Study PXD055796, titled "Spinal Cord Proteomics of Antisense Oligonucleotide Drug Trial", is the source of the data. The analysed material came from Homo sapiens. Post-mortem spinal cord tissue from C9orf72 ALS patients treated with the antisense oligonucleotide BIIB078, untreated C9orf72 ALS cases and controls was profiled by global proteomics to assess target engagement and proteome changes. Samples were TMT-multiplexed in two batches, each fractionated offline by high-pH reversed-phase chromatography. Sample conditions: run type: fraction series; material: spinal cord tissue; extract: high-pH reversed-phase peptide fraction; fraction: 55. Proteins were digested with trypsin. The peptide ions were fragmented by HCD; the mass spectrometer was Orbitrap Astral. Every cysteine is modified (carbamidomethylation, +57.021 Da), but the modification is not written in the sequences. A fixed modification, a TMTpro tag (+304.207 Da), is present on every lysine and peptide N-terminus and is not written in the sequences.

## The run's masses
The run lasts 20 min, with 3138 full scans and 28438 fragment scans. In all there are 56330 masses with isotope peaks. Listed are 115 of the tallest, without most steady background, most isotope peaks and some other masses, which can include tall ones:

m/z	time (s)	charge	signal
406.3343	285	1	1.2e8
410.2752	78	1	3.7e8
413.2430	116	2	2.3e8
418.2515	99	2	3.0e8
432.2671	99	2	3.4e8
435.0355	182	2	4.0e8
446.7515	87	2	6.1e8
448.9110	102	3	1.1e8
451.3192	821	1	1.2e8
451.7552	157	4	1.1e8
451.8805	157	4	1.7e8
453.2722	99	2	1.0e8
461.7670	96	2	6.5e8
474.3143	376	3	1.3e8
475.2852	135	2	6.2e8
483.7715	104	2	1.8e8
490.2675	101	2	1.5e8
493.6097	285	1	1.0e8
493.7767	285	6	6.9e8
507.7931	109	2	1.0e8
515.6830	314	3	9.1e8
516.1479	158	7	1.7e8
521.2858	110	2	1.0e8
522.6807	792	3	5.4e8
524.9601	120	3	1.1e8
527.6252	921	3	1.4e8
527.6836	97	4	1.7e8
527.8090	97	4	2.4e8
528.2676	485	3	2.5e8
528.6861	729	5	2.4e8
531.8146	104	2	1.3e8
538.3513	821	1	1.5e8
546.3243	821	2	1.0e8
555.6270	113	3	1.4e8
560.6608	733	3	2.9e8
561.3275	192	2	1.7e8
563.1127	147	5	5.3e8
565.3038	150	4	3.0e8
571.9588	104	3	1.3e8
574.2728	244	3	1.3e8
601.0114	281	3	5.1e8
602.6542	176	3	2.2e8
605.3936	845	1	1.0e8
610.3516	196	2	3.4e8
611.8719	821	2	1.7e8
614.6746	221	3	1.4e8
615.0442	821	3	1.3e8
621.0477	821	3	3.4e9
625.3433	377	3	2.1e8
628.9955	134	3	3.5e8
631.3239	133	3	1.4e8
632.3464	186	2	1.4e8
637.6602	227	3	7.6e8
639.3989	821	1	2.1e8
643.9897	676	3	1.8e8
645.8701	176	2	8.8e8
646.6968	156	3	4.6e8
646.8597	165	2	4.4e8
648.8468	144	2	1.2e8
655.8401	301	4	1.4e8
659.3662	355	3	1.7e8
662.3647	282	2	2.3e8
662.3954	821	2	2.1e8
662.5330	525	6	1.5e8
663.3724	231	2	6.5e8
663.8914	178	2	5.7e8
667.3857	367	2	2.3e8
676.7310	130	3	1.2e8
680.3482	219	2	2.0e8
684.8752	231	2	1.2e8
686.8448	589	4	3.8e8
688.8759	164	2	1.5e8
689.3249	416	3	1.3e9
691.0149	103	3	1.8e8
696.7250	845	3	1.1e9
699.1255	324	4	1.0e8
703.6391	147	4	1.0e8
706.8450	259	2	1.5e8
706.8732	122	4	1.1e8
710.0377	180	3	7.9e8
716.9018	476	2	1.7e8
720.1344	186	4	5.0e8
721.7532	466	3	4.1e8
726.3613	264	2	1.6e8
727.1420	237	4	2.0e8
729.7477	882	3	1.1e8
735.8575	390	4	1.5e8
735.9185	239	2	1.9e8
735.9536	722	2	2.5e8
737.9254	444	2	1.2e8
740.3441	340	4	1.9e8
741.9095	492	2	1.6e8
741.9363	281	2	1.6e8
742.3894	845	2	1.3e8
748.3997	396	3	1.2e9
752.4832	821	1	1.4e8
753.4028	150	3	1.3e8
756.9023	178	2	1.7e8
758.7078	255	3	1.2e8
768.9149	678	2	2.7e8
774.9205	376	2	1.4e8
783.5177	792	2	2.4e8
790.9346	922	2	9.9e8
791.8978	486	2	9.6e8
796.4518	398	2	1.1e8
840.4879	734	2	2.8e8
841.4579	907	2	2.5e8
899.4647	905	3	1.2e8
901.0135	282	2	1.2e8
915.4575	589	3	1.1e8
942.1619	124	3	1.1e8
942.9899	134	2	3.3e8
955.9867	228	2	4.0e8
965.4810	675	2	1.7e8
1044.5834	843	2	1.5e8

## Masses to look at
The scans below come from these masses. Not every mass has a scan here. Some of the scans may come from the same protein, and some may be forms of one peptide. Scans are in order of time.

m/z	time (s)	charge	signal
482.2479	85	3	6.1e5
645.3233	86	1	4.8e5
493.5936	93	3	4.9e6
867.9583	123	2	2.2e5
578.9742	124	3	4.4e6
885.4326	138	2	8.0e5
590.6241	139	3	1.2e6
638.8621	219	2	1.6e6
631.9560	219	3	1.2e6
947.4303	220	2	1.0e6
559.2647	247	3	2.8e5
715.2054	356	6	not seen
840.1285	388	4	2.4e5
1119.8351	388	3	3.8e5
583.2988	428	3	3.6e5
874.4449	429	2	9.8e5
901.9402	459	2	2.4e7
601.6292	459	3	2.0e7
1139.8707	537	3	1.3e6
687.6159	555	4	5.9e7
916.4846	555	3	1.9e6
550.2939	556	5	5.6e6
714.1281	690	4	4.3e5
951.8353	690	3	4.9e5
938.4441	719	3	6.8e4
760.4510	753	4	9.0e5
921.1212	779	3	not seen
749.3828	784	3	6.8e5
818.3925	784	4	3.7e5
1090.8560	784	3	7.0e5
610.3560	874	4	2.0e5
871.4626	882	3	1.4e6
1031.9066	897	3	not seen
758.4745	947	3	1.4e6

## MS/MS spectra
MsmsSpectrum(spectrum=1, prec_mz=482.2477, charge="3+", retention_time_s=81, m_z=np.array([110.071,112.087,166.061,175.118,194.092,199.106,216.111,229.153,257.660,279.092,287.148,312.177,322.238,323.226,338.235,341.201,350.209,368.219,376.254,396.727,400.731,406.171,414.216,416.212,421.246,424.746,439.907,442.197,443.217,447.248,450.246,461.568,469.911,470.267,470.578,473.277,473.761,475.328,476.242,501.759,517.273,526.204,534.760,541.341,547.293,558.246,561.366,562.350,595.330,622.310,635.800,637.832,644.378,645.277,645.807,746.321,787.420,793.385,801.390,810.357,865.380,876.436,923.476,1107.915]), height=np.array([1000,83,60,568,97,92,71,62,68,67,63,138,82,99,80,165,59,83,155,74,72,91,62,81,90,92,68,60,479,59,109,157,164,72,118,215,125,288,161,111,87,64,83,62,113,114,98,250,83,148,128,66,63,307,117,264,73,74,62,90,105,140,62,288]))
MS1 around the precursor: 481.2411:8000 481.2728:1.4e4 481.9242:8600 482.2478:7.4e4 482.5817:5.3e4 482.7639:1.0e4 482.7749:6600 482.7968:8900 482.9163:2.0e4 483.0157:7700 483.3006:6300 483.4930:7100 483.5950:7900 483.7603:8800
Labelled peaks: imm. H at 110.071, y1 at 175.118, y3 at 443.217, y5 at 645.277, b2 at 475.328, y6 at 746.321, b3 at 562.350, b4-H2O(2+) at 341.201, p-H2O(3+) at 476.242, b1 at 376.254, y2 at 312.177, b9(2+) at 635.800, y4 at 558.246, b7(2+) at 501.759, y7-H2O at 865.380, imm. R-NH3 at 112.087, b5(2+) at 400.731, y7(2+) at 442.197, b4(2+) at 350.209
Rank 1: AVSHTSDMHR (very strong)

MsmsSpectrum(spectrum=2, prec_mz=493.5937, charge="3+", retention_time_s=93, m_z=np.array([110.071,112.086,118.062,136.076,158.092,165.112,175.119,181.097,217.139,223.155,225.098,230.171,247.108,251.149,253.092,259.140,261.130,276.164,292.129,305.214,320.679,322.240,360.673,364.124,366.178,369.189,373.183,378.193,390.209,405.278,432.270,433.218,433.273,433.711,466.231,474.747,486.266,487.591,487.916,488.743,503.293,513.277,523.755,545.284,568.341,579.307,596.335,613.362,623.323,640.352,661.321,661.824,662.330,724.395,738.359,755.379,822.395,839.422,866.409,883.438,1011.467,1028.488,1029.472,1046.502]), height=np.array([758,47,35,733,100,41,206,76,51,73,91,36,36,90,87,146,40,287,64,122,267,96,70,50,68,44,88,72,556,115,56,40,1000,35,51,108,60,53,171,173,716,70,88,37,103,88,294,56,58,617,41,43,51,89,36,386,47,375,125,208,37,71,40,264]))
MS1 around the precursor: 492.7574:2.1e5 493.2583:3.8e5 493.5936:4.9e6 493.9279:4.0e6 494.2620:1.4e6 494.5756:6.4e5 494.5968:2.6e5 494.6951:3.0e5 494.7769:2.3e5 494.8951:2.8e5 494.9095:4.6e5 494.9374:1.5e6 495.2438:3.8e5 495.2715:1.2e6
Labelled peaks: b1 at 433.273, imm. H at 110.071, imm. Y at 136.076, y4 at 503.293, y5 at 640.352, y3 at 390.209, y6 at 755.379, b4 at 839.422, b2 at 596.335, y2 at 276.164, y5(2+) at 320.679, y8 at 1046.502, y7 at 883.438, y1 at 175.119, b5(2+) at 488.743, p-NH3(3+) at 487.916, y2-NH3 at 259.140, y7-NH3 at 866.409, intact tag at 305.214, a1 at 405.278, a2 at 568.341, y1-NH3 at 158.092, int DH-CO at 225.098, int HL at 251.149, b3 at 724.395, y8(2+) at 523.755, y3-NH3 at 373.183, b2-NH3 at 579.307, int DH at 253.092, int HL-CO at 223.155, y6(2+) at 378.193, y8-H2O at 1028.488, int DHL at 366.178, int YQ at 292.129, y4-NH3 at 486.266, y5-NH3 at 623.323, p-H2O(3+) at 487.591, imm. R-NH3 at 112.086, b4-NH3 at 822.395, y6-H2O(2+) at 369.189, y7-H2O(2+) at 433.218, y8-NH3 at 1029.472, b6(2+) at 545.284, y6-NH3 at 738.359, y7-NH3(2+) at 433.711
Rank 1: QYQDHLNTR (very strong)

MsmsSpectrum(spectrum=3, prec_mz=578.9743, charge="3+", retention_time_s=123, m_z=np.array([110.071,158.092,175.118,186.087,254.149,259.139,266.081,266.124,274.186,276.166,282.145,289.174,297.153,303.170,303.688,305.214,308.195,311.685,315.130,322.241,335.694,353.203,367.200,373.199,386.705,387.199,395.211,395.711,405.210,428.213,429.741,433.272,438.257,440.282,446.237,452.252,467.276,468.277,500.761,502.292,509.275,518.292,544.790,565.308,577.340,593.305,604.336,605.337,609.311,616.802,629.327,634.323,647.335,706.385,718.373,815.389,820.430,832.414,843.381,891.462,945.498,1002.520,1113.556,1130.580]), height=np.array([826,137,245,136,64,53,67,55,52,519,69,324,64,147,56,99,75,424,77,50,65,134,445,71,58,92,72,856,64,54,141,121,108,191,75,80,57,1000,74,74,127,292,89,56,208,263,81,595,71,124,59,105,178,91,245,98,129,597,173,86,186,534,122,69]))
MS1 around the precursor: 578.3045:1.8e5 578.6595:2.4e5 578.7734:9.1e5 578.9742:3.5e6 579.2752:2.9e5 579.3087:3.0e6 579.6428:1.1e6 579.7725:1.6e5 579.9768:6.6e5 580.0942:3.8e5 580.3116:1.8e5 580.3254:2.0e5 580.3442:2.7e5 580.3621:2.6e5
Labelled peaks: b1 at 468.277, b4(2+) at 395.711, imm. H at 110.071, y7 at 832.414, b2 at 605.337, y9 at 1002.520, y2 at 276.166, b3(2+) at 367.200, y4 at 518.292, y1 at 175.118, y6 at 718.373, a2 at 577.340, a1 at 440.282, y8 at 945.498, y5 at 647.335, b2(2+) at 303.170, y1-NH3 at 158.092, int QG at 186.087, b6(2+) at 509.275, y10-NH3 at 1113.556, y11(2+) at 634.323, intact tag at 305.214, y7-NH3 at 815.389, y3-H2O at 387.199, b7(2+) at 544.790, b5(2+) at 452.252, int NAE at 315.130, b6-NH3(2+) at 500.761, b8(2+) at 609.311, y10 at 1130.580, y3 at 405.210, y5-H2O at 629.327, b4-H2O(2+) at 386.705, int HQ at 266.124, int INAE at 428.213, y2-NH3 at 259.139
Rank 1: YHQGINAEIETR (very strong)

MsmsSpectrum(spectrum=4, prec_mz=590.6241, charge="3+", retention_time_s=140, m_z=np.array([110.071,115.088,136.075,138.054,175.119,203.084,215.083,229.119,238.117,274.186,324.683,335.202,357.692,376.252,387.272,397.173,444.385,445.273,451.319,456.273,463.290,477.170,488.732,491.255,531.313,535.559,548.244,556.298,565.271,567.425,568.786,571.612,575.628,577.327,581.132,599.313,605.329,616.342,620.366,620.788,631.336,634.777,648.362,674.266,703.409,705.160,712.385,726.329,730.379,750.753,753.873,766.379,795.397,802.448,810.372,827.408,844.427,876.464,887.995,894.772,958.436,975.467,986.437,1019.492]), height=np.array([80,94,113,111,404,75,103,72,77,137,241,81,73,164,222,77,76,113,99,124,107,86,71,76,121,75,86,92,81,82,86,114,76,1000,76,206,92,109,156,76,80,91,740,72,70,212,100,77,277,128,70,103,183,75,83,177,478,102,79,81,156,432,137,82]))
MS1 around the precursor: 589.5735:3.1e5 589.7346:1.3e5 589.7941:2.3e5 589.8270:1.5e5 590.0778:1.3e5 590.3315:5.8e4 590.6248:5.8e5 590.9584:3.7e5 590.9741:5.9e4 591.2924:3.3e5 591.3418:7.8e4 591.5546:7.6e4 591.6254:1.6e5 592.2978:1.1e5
Labelled peaks: b3 at 577.327, b4 at 648.362, y7 at 844.427, y8 at 975.467, y1 at 175.119, y6 at 730.379, y3 at 387.272, y5-NH3 at 599.313, b5 at 795.397, y7-NH3 at 827.408, b1 at 376.252, y8-NH3 at 958.436, a4 at 620.366, y2 at 274.186, b2-H2O at 445.273, y5 at 616.342, b4-NH3 at 631.336, int DL at 229.119
Rank 1: ASNAM[Oxidation]MNNNDLVR (very strong)

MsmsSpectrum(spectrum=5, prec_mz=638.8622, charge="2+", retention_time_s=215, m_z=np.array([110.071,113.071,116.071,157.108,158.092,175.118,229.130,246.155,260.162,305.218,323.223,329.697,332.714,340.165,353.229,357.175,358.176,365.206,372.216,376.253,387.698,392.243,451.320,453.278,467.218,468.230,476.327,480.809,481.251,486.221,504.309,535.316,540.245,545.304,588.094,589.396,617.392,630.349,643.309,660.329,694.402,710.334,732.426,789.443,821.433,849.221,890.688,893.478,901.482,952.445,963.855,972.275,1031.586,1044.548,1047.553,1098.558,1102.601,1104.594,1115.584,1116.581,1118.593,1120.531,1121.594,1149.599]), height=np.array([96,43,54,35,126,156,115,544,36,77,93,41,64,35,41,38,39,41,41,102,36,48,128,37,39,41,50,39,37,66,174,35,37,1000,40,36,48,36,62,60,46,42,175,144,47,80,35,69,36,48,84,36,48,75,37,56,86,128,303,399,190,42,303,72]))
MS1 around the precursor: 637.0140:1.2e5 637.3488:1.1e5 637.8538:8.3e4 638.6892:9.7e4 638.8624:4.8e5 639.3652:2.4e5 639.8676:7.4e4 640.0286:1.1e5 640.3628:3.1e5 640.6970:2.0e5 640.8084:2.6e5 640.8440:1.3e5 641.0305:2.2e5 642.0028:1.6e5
Labelled peaks: y5 at 545.304, y2 at 246.155, b4 at 732.426, b2 at 504.309, y1 at 175.118, b5 at 789.443, y1-NH3 at 158.092, y2-NH3 at 229.130, b1 at 376.253, b8 at 1102.601, y6-NH3 at 643.309, y6 at 660.329, b3 at 617.392, b7 at 1031.586, y3-NH3 at 358.176, int QLD at 357.175, a3 at 589.396, p-NH3(2+) at 630.349, y8 at 901.482, y1-H2O at 157.108
Rank 1: AQLDGLEAR (very strong)

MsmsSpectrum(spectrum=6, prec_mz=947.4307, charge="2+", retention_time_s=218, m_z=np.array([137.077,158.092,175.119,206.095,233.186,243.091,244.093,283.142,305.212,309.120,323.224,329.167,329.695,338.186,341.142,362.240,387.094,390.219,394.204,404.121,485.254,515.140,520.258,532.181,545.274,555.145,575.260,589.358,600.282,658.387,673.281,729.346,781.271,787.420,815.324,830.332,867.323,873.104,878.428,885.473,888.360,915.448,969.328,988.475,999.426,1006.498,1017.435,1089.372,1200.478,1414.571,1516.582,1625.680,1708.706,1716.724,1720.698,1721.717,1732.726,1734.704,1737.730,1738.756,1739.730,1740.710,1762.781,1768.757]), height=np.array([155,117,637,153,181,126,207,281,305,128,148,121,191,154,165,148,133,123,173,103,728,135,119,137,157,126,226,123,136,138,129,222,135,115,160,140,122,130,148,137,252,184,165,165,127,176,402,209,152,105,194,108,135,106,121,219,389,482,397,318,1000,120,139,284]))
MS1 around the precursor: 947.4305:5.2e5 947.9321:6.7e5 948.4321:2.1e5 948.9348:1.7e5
Labelled peaks: y3 at 485.254, y1 at 175.119, y6 at 888.360, b6 at 1006.498, b6-H2O at 988.475, y2 at 338.186, b5 at 878.428, b1 at 362.240, int NCEQ at 532.181, y4 at 600.282, b3 at 589.358, y1-NH3 at 158.092, int NCE at 404.121
Rank 1: GLNCEQCQDFYR (very strong)

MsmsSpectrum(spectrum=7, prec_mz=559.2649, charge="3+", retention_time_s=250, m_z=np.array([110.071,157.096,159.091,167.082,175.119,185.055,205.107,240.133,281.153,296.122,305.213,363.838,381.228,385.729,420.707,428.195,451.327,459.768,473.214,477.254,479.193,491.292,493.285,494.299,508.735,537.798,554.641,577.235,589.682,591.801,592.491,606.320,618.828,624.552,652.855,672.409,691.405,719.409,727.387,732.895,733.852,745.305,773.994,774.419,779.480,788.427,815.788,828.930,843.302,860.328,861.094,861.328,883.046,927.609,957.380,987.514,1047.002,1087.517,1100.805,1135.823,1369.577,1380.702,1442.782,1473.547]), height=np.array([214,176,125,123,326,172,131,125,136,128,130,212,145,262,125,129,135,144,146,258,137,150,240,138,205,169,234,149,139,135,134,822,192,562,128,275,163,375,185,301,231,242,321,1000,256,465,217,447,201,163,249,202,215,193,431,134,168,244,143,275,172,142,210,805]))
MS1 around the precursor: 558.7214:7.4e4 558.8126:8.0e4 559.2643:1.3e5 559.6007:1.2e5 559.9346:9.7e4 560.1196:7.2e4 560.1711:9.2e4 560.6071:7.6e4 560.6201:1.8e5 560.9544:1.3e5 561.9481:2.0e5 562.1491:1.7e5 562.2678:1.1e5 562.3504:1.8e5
Labelled peaks: b2 at 606.320, y8 at 957.380, b3 at 719.409, y1 at 175.119, y6 at 745.305, imm. H at 110.071, y7-NH3 at 843.302, a3 at 691.405, y7 at 860.328, b1 at 491.292, y8(2+) at 479.193, intact tag at 305.213, imm. W at 159.091
Rank 1: WDIPDGTDCHR (very strong)

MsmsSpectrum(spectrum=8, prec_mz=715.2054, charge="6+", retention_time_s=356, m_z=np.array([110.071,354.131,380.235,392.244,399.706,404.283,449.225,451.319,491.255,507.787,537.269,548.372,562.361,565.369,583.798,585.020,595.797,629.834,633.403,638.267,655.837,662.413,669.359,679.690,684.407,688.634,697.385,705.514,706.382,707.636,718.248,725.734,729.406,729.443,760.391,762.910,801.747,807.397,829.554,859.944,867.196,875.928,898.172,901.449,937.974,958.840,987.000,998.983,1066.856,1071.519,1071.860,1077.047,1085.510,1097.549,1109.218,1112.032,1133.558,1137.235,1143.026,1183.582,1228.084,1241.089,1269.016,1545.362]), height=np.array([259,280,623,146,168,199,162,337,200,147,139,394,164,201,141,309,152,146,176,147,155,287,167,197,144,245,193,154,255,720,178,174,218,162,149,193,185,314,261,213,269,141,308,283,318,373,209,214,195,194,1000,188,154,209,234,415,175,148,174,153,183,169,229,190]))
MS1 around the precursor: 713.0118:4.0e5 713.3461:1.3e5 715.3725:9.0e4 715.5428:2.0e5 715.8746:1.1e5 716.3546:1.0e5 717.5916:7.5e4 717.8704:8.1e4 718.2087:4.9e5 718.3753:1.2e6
Labelled peaks: no ion series assigned
Rank 1: unknown

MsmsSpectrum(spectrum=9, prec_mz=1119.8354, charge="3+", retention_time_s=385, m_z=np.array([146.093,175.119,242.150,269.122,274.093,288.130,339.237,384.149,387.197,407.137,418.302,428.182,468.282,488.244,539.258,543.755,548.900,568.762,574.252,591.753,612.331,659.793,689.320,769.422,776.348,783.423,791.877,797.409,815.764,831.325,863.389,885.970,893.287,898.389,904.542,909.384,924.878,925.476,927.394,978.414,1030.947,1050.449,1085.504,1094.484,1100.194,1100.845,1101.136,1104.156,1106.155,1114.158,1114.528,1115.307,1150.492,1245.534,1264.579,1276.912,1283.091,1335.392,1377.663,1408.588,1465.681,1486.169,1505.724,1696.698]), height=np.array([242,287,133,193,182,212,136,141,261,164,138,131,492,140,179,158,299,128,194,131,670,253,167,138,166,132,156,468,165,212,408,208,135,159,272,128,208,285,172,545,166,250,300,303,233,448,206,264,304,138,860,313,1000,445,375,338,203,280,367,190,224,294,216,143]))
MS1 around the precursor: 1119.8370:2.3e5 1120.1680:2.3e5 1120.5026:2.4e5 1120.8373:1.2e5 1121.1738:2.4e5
Labelled peaks: y12 at 1150.492, b3 at 612.331, y10 at 978.414, b1 at 468.282, b5 at 797.409, b8 at 1245.534, y9 at 863.389, b7 at 1085.504, y1 at 175.119, b6 at 925.476, y3 at 387.197, b9 at 1408.588, y7 at 689.320, y8 at 776.348, y4 at 488.244, p-NH3(3+) at 1114.158
Rank 1: YGSGQQCCYTADGTQLLTADSSGGSTPDR (very strong)

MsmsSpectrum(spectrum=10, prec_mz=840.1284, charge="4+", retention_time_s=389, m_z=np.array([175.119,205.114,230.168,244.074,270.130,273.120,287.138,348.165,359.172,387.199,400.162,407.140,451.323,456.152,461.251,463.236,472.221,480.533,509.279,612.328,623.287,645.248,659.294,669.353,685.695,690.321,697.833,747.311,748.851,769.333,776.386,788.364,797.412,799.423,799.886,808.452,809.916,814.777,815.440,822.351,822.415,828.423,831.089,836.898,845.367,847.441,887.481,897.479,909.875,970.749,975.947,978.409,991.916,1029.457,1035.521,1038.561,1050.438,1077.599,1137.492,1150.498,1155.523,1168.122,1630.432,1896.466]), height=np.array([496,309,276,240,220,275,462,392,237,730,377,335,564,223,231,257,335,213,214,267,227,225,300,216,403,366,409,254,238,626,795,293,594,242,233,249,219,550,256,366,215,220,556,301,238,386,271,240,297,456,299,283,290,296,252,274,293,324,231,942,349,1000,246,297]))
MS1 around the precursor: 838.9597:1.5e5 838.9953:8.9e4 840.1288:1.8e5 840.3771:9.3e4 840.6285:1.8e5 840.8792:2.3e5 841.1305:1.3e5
The same neutral mass as scan 9, in a different charge state and at about the same time. Shared peaks include scan 9's b3, b5, y1, y3, y10 and y12.
Labelled peaks: y12 at 1150.498, y3 at 387.199, b5 at 797.412, y1 at 175.119, y10 at 978.409, y2-NH3 at 273.120, b3 at 612.328, y13-H2O(2+) at 623.287, b4 at 669.353
Rank 1: YGSGQQCCYTADGTQLLTADSSGGSTPDR (strong)

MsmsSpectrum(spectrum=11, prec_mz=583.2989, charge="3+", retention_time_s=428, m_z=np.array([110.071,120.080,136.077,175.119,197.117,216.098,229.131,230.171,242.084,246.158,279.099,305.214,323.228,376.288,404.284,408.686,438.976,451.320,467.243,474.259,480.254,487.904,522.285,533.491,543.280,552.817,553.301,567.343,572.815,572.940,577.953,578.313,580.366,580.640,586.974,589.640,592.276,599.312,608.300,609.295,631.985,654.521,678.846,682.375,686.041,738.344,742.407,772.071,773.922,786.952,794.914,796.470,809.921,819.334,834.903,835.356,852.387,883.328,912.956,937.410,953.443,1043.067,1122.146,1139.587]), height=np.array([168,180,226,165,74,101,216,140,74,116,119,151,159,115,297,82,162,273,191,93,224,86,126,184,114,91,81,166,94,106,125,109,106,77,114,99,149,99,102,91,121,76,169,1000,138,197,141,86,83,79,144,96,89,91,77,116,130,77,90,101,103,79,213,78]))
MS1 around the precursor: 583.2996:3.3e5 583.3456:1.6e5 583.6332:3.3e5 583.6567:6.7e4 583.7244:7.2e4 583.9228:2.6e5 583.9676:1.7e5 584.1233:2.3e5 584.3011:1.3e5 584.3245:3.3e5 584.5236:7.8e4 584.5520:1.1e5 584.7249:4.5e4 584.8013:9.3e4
Labelled peaks: b3 at 682.375, b1 at 404.284, imm. Y at 136.077, y4 at 480.254, y2-NH3 at 229.131, y6 at 738.344, imm. F at 120.080, b2 at 567.343, y1 at 175.119, intact tag at 305.214, y5-NH3 at 592.276, y7 at 852.387, int YD at 279.099, y7-NH3 at 835.356, y2 at 246.158, a1 at 376.288, y8 at 953.443, int TN at 216.098, y5 at 609.295, b7 at 1139.587, y3(2+) at 197.117
Rank 1: VYDITNEESFAR (very strong)

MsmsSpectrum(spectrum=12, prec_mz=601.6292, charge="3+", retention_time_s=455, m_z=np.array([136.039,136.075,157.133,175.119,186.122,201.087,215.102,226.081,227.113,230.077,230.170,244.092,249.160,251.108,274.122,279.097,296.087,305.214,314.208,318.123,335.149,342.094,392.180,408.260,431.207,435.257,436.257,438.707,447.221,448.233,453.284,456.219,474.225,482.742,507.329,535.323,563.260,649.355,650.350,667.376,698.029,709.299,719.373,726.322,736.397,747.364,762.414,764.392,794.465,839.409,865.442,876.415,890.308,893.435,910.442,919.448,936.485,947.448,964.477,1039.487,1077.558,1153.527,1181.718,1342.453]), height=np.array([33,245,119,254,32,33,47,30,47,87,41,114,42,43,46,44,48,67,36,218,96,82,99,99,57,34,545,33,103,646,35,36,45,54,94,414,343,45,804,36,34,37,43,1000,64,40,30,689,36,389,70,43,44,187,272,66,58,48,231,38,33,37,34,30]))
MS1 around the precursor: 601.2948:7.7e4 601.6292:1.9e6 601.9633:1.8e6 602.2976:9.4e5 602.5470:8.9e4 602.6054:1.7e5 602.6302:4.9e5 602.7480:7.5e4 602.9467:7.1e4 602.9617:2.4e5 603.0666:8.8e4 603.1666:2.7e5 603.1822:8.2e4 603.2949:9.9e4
Labelled peaks: b5 at 764.392, y7 at 839.409, y8 at 910.442, y1 at 175.119, b7 at 964.477, b6 at 893.435, int VAFE at 447.221, a6 at 865.442, intact tag at 305.214, a5 at 736.397, y9 at 1039.487
Rank 1: GM[Oxidation]PTGEAMVAFESR (strong)

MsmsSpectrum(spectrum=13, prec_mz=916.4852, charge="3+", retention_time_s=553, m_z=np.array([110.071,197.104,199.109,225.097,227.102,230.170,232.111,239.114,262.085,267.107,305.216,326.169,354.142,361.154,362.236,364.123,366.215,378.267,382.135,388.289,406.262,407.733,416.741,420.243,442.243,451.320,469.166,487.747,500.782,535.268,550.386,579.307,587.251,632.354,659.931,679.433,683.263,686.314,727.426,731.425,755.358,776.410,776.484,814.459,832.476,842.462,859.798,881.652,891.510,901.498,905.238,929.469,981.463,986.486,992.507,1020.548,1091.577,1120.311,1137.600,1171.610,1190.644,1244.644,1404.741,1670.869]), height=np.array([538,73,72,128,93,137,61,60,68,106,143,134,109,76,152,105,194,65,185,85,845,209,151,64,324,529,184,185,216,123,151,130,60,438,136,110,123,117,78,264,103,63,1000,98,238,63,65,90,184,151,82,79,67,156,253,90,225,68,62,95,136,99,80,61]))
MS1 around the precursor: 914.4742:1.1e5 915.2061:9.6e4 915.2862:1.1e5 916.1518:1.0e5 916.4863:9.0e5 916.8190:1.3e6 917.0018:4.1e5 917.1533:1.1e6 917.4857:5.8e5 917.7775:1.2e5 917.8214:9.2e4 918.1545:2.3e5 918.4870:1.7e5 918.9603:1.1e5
Labelled peaks: y4 at 776.484, b1 at 406.262, imm. H at 110.071, y1 at 451.320, b3 at 632.354, b4 at 731.425, b6 at 992.507, b5 at 832.476, b7 at 1091.577, int HED at 382.135, int SHED at 469.166, y5 at 891.510, b15(2+) at 986.486, y2 at 550.386, intact tag at 305.216, b8 at 1190.644, int PEV at 326.169, y7(2+) at 579.307, int SH at 225.097, int PEVTCV at 686.314, y3 at 679.433, int SHE at 354.142, int HE at 267.107, int HED-H2O at 364.123, y8 at 1244.644, b5-H2O at 814.459, y18(2+) at 1171.610, int PE at 227.102, y6 at 1020.548, b10 at 1404.741, int VTC at 361.154, int SH-CO at 197.104, int PE-CO at 199.109, int TC at 262.085, a1 at 378.267, int HE-CO at 239.114, int PEVTC at 587.251
Rank 1: TPEVTCVVVDVSHEDPEVK (very strong)

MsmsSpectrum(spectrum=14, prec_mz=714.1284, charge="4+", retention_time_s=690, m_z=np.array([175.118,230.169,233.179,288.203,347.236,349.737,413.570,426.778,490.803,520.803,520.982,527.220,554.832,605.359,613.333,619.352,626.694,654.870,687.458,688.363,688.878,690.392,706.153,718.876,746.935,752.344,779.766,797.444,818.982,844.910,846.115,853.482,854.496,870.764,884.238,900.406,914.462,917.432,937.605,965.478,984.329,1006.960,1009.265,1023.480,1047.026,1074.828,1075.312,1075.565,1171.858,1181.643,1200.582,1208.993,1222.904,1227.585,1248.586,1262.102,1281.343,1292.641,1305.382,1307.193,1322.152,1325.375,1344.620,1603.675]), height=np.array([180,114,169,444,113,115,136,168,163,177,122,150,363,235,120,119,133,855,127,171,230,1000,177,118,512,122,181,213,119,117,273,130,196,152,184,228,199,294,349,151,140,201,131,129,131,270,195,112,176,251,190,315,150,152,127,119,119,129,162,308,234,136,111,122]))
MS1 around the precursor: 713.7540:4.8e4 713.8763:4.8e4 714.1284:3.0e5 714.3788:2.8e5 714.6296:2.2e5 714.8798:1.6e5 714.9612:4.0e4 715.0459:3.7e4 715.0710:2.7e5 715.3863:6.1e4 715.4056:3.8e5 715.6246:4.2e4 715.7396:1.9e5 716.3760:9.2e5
Labelled peaks: b7(2+) at 690.392, b6(2+) at 654.870, b8(2+) at 746.935, y2 at 288.203, b4(2+) at 554.832, y8 at 917.432, y8-NH3 at 900.406, y1 at 175.118, y6 at 688.363, b2(2+) at 426.778, b3(2+) at 490.803, y5-H2O at 613.333, b5(2+) at 619.352, y12-NH3 at 1344.620
Rank 1: KDQQEAALVDMVNDGVEDLR (very strong)

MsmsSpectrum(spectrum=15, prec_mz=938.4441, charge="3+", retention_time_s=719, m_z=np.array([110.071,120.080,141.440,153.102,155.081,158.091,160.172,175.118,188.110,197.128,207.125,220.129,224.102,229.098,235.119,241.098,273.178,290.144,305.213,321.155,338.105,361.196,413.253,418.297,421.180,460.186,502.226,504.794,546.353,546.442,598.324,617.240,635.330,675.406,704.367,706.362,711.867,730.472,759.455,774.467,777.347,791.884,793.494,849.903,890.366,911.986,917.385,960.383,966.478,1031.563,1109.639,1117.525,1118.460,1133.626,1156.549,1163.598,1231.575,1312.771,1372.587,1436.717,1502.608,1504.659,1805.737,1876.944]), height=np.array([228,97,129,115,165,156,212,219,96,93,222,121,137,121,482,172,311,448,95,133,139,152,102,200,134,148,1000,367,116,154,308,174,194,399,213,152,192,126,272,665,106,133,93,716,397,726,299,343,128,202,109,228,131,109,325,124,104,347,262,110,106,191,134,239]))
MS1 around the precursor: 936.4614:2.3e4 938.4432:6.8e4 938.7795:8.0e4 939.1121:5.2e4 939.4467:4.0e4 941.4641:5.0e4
Labelled peaks: y4 at 502.226, b4 at 774.467, y2 at 290.144, b3 at 675.406, y7 at 890.366, b6(2+) at 504.794, b17(2+) at 1156.549, imm. H at 110.071, y1 at 175.118, b1 at 418.297, b10(2+) at 711.867, y5 at 617.240, y1-NH3 at 158.091, int PHEG at 421.180, y15 at 1805.737, b11(2+) at 791.884, b2 at 546.353, int LLW at 413.253, intact tag at 305.213
Rank 1: LQEVPHEGPMCDLLWSDPDDR (very strong)

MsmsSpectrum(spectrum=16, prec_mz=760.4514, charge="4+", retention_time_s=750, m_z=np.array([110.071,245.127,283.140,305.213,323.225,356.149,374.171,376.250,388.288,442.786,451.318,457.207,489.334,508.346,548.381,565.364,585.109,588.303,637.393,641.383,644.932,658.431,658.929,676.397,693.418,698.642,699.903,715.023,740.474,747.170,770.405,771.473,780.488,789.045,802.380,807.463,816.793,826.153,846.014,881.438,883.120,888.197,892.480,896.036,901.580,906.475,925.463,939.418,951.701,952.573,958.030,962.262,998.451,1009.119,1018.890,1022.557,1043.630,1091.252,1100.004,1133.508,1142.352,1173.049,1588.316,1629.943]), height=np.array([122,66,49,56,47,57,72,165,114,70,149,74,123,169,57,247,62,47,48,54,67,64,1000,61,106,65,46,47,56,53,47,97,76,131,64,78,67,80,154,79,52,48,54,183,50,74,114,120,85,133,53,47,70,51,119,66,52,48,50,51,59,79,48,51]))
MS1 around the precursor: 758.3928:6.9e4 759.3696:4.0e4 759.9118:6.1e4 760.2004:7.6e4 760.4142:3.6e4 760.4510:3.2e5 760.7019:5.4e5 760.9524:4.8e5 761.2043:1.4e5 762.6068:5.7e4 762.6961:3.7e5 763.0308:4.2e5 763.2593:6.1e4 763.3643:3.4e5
Labelled peaks: b7(2+) at 658.929, y3 at 565.364, b11(2+) at 896.036, y2 at 508.346, b1 at 376.250, y1 at 451.318, b12(2+) at 952.573, b2 at 489.334, y4 at 693.418, b5 at 771.473, y5 at 807.463, int PFE at 374.171, int PF at 245.127, y7 at 1022.557, y4-NH3 at 676.397, intact tag at 305.213, b14-H2O(2+) at 1043.630, b13(2+) at 1009.119, int PGQ at 283.140, int PFETL at 588.303
Rank 1: ALPGQLKPFETLLSQNQGGK (very strong)

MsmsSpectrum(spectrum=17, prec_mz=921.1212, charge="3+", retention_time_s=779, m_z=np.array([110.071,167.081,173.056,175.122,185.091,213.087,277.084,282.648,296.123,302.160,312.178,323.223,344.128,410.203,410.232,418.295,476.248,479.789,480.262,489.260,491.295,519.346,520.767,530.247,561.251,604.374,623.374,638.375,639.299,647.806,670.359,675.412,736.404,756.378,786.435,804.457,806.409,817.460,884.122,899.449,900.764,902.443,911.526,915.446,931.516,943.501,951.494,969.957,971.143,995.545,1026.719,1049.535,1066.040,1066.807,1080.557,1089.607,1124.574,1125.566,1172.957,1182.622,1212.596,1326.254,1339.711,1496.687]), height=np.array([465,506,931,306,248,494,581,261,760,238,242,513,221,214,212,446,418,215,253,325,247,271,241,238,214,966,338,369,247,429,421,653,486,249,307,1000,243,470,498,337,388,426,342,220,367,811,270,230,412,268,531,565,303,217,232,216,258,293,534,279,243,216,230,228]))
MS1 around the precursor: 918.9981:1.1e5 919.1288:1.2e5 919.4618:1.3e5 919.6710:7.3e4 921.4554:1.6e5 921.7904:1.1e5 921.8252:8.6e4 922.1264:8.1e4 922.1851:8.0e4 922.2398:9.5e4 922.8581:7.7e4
Labelled peaks: b4 at 804.457, b2 at 604.374, b3 at 675.412, imm. H at 110.071, y5 at 638.375, y8-H2O(2+) at 489.260, b4-H2O at 786.435, y1 at 175.122, b5 at 951.494, y8 at 995.545, y9 at 1124.574, b1 at 491.295, y2 at 312.178, b6 at 1080.557, int MPD at 344.128, p-NH3(3+) at 915.446
Rank 1: WLAEM[Oxidation]EMPDTLEDLEVVQHR (very strong)

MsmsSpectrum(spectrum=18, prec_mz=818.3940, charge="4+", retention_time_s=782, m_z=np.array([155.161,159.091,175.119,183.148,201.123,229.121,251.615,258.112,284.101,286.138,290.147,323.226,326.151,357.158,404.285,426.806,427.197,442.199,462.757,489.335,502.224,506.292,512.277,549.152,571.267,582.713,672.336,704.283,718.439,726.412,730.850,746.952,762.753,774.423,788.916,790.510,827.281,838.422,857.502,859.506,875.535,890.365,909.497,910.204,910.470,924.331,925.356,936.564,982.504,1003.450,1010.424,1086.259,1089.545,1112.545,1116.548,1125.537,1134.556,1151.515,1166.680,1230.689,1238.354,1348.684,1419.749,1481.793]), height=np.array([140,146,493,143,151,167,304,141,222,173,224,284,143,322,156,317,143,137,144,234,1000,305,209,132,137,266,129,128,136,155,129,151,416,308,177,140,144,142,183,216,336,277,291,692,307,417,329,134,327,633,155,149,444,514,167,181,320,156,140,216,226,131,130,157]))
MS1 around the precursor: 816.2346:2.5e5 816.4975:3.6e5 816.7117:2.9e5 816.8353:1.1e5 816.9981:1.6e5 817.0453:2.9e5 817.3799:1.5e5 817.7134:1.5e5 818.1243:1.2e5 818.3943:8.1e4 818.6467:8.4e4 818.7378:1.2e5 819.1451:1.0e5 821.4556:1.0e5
Labelled peaks: y4 at 502.224, y8 at 1003.450, y1 at 175.119, y4(2+) at 251.615, y7 at 890.365, b2 at 489.335, y2 at 290.147, b8 at 1230.689, b17-NH3(2+) at 1125.537, b11-NH3(2+) at 788.916, y9 at 1116.548, imm. W at 159.091, y6 at 704.283
Rank 1: ALDRLQ[Deamidated]EVPHEGPMCDLLWSDPDDR picked at isotope +1 (moderate)

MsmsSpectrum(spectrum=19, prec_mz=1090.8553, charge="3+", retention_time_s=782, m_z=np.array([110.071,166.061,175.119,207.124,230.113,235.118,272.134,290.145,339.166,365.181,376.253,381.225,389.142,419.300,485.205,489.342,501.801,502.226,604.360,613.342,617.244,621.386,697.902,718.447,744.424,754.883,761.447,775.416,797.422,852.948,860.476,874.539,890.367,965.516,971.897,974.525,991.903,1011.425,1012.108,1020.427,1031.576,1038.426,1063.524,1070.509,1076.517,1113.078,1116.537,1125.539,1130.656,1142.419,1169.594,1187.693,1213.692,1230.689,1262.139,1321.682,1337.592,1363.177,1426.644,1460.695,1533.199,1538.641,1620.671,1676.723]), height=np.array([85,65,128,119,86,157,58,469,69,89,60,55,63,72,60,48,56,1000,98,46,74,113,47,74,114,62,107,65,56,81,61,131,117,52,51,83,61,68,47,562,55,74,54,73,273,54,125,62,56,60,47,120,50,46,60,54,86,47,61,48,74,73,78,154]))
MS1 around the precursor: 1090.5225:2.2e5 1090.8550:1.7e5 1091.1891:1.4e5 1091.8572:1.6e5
Labelled peaks: y4 at 502.226, y17(2+) at 1020.427, y2 at 290.145, int PH at 235.118, y14 at 1676.723, y1 at 175.119, y9 at 1116.537, int PH-CO at 207.124, y7 at 890.367, b3 at 604.360, imm. H at 110.071, y5 at 617.244, y17-H2O(2+) at 1011.425, int WSD at 389.142, b17-NH3(2+) at 1125.539, b1 at 376.253, y4-NH3 at 485.205, y2-H2O at 272.134, b6(2+) at 501.801, b11(2+) at 797.422, y16(2+) at 971.897, b8-NH3 at 1213.692, b2 at 489.342, b8 at 1230.689
Rank 1: ALDRLQ[Deamidated]EVPHEGPMCDLLWSDPDDR picked at isotope +1 (strong)

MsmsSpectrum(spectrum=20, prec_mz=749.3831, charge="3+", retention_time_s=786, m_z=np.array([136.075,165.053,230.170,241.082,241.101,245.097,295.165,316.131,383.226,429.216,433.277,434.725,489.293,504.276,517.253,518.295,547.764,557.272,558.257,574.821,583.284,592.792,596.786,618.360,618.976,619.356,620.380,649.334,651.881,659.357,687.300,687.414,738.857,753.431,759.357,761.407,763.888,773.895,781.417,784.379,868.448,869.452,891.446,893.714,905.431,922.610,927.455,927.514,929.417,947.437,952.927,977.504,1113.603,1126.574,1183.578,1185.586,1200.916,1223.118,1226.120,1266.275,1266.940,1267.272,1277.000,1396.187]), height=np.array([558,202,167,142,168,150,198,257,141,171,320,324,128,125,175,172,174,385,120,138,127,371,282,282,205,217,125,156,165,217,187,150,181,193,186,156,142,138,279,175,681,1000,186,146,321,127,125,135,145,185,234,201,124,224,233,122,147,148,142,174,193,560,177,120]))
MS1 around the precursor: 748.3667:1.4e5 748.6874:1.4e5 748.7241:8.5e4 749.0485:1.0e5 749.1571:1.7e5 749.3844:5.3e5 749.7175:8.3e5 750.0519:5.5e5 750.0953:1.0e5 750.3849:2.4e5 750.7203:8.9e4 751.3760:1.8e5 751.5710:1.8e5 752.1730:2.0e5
Labelled peaks: b5 at 868.448, imm. Y at 136.075, b1 at 433.277, b3 at 618.360, b4 at 781.417, b8 at 1183.578, y2 at 295.165
Rank 1: QGQYSPM[Oxidation]AIEEQVAVIY (weak); or QGQYSP[Oxidation]MAIEEQVAVIY (very weak)
The doubt is over which residue is modified.

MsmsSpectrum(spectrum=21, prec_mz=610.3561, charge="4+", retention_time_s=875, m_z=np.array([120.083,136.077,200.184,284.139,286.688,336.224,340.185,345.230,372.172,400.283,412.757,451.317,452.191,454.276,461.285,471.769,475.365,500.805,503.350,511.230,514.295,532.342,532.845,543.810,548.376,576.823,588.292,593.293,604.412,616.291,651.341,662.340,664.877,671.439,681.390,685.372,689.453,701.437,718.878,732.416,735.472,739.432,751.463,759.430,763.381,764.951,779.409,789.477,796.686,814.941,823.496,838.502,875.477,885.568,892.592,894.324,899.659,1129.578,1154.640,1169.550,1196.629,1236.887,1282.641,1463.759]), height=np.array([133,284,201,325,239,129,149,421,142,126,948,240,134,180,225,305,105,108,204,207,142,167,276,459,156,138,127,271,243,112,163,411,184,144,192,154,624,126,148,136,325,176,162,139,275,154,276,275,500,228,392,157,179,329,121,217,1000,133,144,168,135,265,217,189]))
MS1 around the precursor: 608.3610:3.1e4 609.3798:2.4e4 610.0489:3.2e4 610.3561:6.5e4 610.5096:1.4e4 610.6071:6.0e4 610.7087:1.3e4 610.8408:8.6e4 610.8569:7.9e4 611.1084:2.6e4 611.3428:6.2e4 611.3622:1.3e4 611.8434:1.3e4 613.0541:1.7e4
Labelled peaks: b4 at 689.453, y8(2+) at 662.340, b6-H2O at 885.568, y4 at 735.472, y1 at 451.317, y5(2+) at 461.285, b2 at 503.350, y12(2+) at 875.477, y9(2+) at 718.878, b4-H2O at 671.439, b11(2+) at 759.430, a2 at 475.365
Rank 1: VVSVLTVLHQDWLNGK + a sodium ion in place of a proton (+21.982 Da) (site open) (weak)

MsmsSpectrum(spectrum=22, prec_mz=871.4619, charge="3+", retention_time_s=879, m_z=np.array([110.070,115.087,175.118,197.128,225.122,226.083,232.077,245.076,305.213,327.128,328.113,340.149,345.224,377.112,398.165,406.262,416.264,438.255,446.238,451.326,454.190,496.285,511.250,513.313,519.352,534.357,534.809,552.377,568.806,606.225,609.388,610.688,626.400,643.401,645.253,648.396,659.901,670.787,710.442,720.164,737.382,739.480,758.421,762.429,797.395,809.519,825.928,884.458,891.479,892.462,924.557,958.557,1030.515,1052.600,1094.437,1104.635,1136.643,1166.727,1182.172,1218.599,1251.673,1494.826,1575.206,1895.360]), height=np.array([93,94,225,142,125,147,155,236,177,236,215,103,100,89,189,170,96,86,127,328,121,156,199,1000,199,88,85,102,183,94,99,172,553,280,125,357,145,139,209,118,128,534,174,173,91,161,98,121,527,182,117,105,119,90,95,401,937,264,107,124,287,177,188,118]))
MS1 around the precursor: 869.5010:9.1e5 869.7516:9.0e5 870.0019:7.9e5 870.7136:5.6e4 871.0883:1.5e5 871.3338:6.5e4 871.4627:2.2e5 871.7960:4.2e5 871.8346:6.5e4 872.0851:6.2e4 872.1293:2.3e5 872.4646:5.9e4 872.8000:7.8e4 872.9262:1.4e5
Labelled peaks: y5 at 513.313, y11 at 1136.643, y6 at 626.400, y7 at 739.480, b5 at 891.479, b3 at 648.396, y12 at 1251.673, int PDN at 327.128, int DE at 245.076, y1 at 175.118, int DPD at 328.113, int PDNAL at 511.250, b2 at 519.352, int PDNA at 398.165, intact tag at 305.213, b4 at 762.429, b1 at 406.262, y5-NH3 at 496.285, y9 at 924.557, y3 at 345.224, y4 at 416.264
Rank 1: TLENELDELDPDNALLPAGLR (very strong)

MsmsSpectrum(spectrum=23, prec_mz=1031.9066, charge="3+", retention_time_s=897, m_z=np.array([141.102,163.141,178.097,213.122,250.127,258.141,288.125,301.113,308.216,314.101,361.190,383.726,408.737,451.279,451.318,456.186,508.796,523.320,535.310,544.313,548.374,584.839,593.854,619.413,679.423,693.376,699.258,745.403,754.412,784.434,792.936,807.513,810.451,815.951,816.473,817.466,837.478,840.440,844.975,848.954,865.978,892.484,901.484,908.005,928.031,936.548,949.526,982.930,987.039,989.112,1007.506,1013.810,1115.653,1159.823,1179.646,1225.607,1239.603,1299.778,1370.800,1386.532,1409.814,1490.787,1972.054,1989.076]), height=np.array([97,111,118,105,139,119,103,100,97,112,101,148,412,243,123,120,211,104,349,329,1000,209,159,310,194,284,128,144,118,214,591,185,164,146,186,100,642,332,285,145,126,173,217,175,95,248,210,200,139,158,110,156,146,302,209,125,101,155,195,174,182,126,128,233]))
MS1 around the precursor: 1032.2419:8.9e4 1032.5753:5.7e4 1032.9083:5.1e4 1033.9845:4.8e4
Labelled peaks: y2 at 548.374, y5 at 837.478, b12-H2O(2+) at 792.936, b4(2+) at 408.737, b7-H2O(2+) at 535.310, b7(2+) at 544.313, y3 at 619.413, b10-NH3(2+) at 693.376, y6 at 936.548, y16-H2O at 1989.076, b14(2+) at 901.484, b6(2+) at 508.796, b15-NH3(2+) at 949.526, y8 at 1179.646, b8-H2O(2+) at 584.839, b3 at 679.423, b4 at 816.473, b14-H2O(2+) at 892.484, b8(2+) at 593.854, y10-CH4SO at 1299.778, y4(2+) at 383.726, y8-CH4SO at 1115.653, b11(2+) at 745.403, b16 at 1972.054, b13(2+) at 865.978, y1 at 451.318
Rank 1: LFNHLSAVSESIQALGWVAM[Oxidation]APK (very strong)

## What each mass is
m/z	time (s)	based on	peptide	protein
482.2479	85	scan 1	AVSHTSDMHR	CAP1
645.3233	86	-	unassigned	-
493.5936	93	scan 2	QYQDHLNTR	SPTB
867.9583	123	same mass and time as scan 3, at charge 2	YHQGINAEIETR	SPTB
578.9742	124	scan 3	YHQGINAEIETR	SPTB
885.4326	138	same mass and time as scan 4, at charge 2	ASNAM[Oxidation]MNNNDLVR	TMOD1
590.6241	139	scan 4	ASNAM[Oxidation]MNNNDLVR	TMOD1
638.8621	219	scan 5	AQLDGLEAR	LAMB2
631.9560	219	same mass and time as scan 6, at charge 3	GLNCEQCQDFYR	LAMB2
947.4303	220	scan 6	GLNCEQCQDFYR	LAMB2
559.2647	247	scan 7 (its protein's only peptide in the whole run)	WDIPDGTDCHR	NDUFA11 (rests on one peptide)
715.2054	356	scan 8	unassigned	-
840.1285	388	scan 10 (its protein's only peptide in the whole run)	YGSGQQCCYTADGTQLLTADSSGGSTPDR	SUSD2 (rests on one peptide)
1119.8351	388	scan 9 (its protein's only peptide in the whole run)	YGSGQQCCYTADGTQLLTADSSGGSTPDR	SUSD2 (rests on one peptide)
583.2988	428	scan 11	VYDITNEESFAR	RAB5A
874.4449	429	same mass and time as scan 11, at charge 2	VYDITNEESFAR	RAB5A
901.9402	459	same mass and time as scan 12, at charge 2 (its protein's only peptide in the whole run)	GM[Oxidation]PTGEAMVAFESR	RBM12 (rests on one peptide)
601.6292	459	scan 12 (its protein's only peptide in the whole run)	GM[Oxidation]PTGEAMVAFESR	RBM12 (rests on one peptide)
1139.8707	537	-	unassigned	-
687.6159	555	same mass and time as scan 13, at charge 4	TPEVTCVVVDVSHEDPEVK	Immunoglobulin gamma-1 heavy chain (P0DOX5) (or a close relative)
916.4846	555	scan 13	TPEVTCVVVDVSHEDPEVK	Immunoglobulin gamma-1 heavy chain (P0DOX5) (or a close relative)
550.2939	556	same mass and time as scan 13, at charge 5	TPEVTCVVVDVSHEDPEVK	Immunoglobulin gamma-1 heavy chain (P0DOX5) (or a close relative)
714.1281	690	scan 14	KDQQEAALVDMVNDGVEDLR	GSTP1
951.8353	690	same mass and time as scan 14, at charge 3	KDQQEAALVDMVNDGVEDLR	GSTP1
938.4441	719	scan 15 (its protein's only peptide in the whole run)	LQEVPHEGPMCDLLWSDPDDR	PPP2CA (or a close relative) (rests on one peptide)
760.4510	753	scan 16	ALPGQLKPFETLLSQNQGGK	GSTP1
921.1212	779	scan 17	WLAEM[Oxidation]EMPDTLEDLEVVQHR	SPTB
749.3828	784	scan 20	QGQYSPM[Oxidation]AIEEQVAVIY (uncertain)	ATP5F1A, if the peptide is right
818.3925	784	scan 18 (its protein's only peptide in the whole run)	ALDRLQ[Deamidated]EVPHEGPMCDLLWSDPDDR picked at isotope +1 (uncertain)	PPP2CA (or a close relative), if the peptide is right (rests on one peptide)
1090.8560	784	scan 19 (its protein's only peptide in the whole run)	ALDRLQ[Deamidated]EVPHEGPMCDLLWSDPDDR picked at isotope +1	PPP2CA (or a close relative) (rests on one peptide)
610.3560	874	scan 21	VVSVLTVLHQDWLNGK with a sodium ion in place of a proton (+21.982 Da); the site is not settled (only a guess)	Immunoglobulin gamma-1 heavy chain (P0DOX5) (or a close relative), if the peptide is right
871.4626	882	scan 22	TLENELDELDPDNALLPAGLR	TMOD1
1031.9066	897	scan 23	LFNHLSAVSESIQALGWVAM[Oxidation]APK	CAP1
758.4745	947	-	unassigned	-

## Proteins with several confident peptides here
- Scans 1 and 23: 2 peptides of Adenylyl cyclase-associated protein 1 (CAP1, Q01518). These scans cover residues 20-29 and 127-149 of its 475 residues.
- Scans 2, 3 and 17: 3 peptides of Spectrin beta chain, erythrocytic (SPTB, P11277). These scans cover residues 870-889, 927-935 and 1944-1955 of its 2137 residues.
- Scans 4 and 22: 2 peptides of Tropomodulin-1 (TMOD1, P28289). These scans cover residues 29-49 and 328-340 of its 359 residues.
- Scans 5 and 6: 2 peptides of Laminin subunit beta-2 (LAMB2, P55268). These scans cover residues 318-329 and 1771-1779 of its 1798 residues.
- Scans 14 and 16: 2 peptides of Glutathione S-transferase P (GSTP1, P09211). These scans cover residues 82-101 and 122-141 of its 210 residues.
- Scans 15 and 19: 2 peptides of Serine/threonine-protein phosphatase 2A catalytic subunit alpha isoform (PPP2CA, P67775). These scans cover residues 182-206 of its 309 residues. Each could also come from a close relative. Scan 18 may belong here too.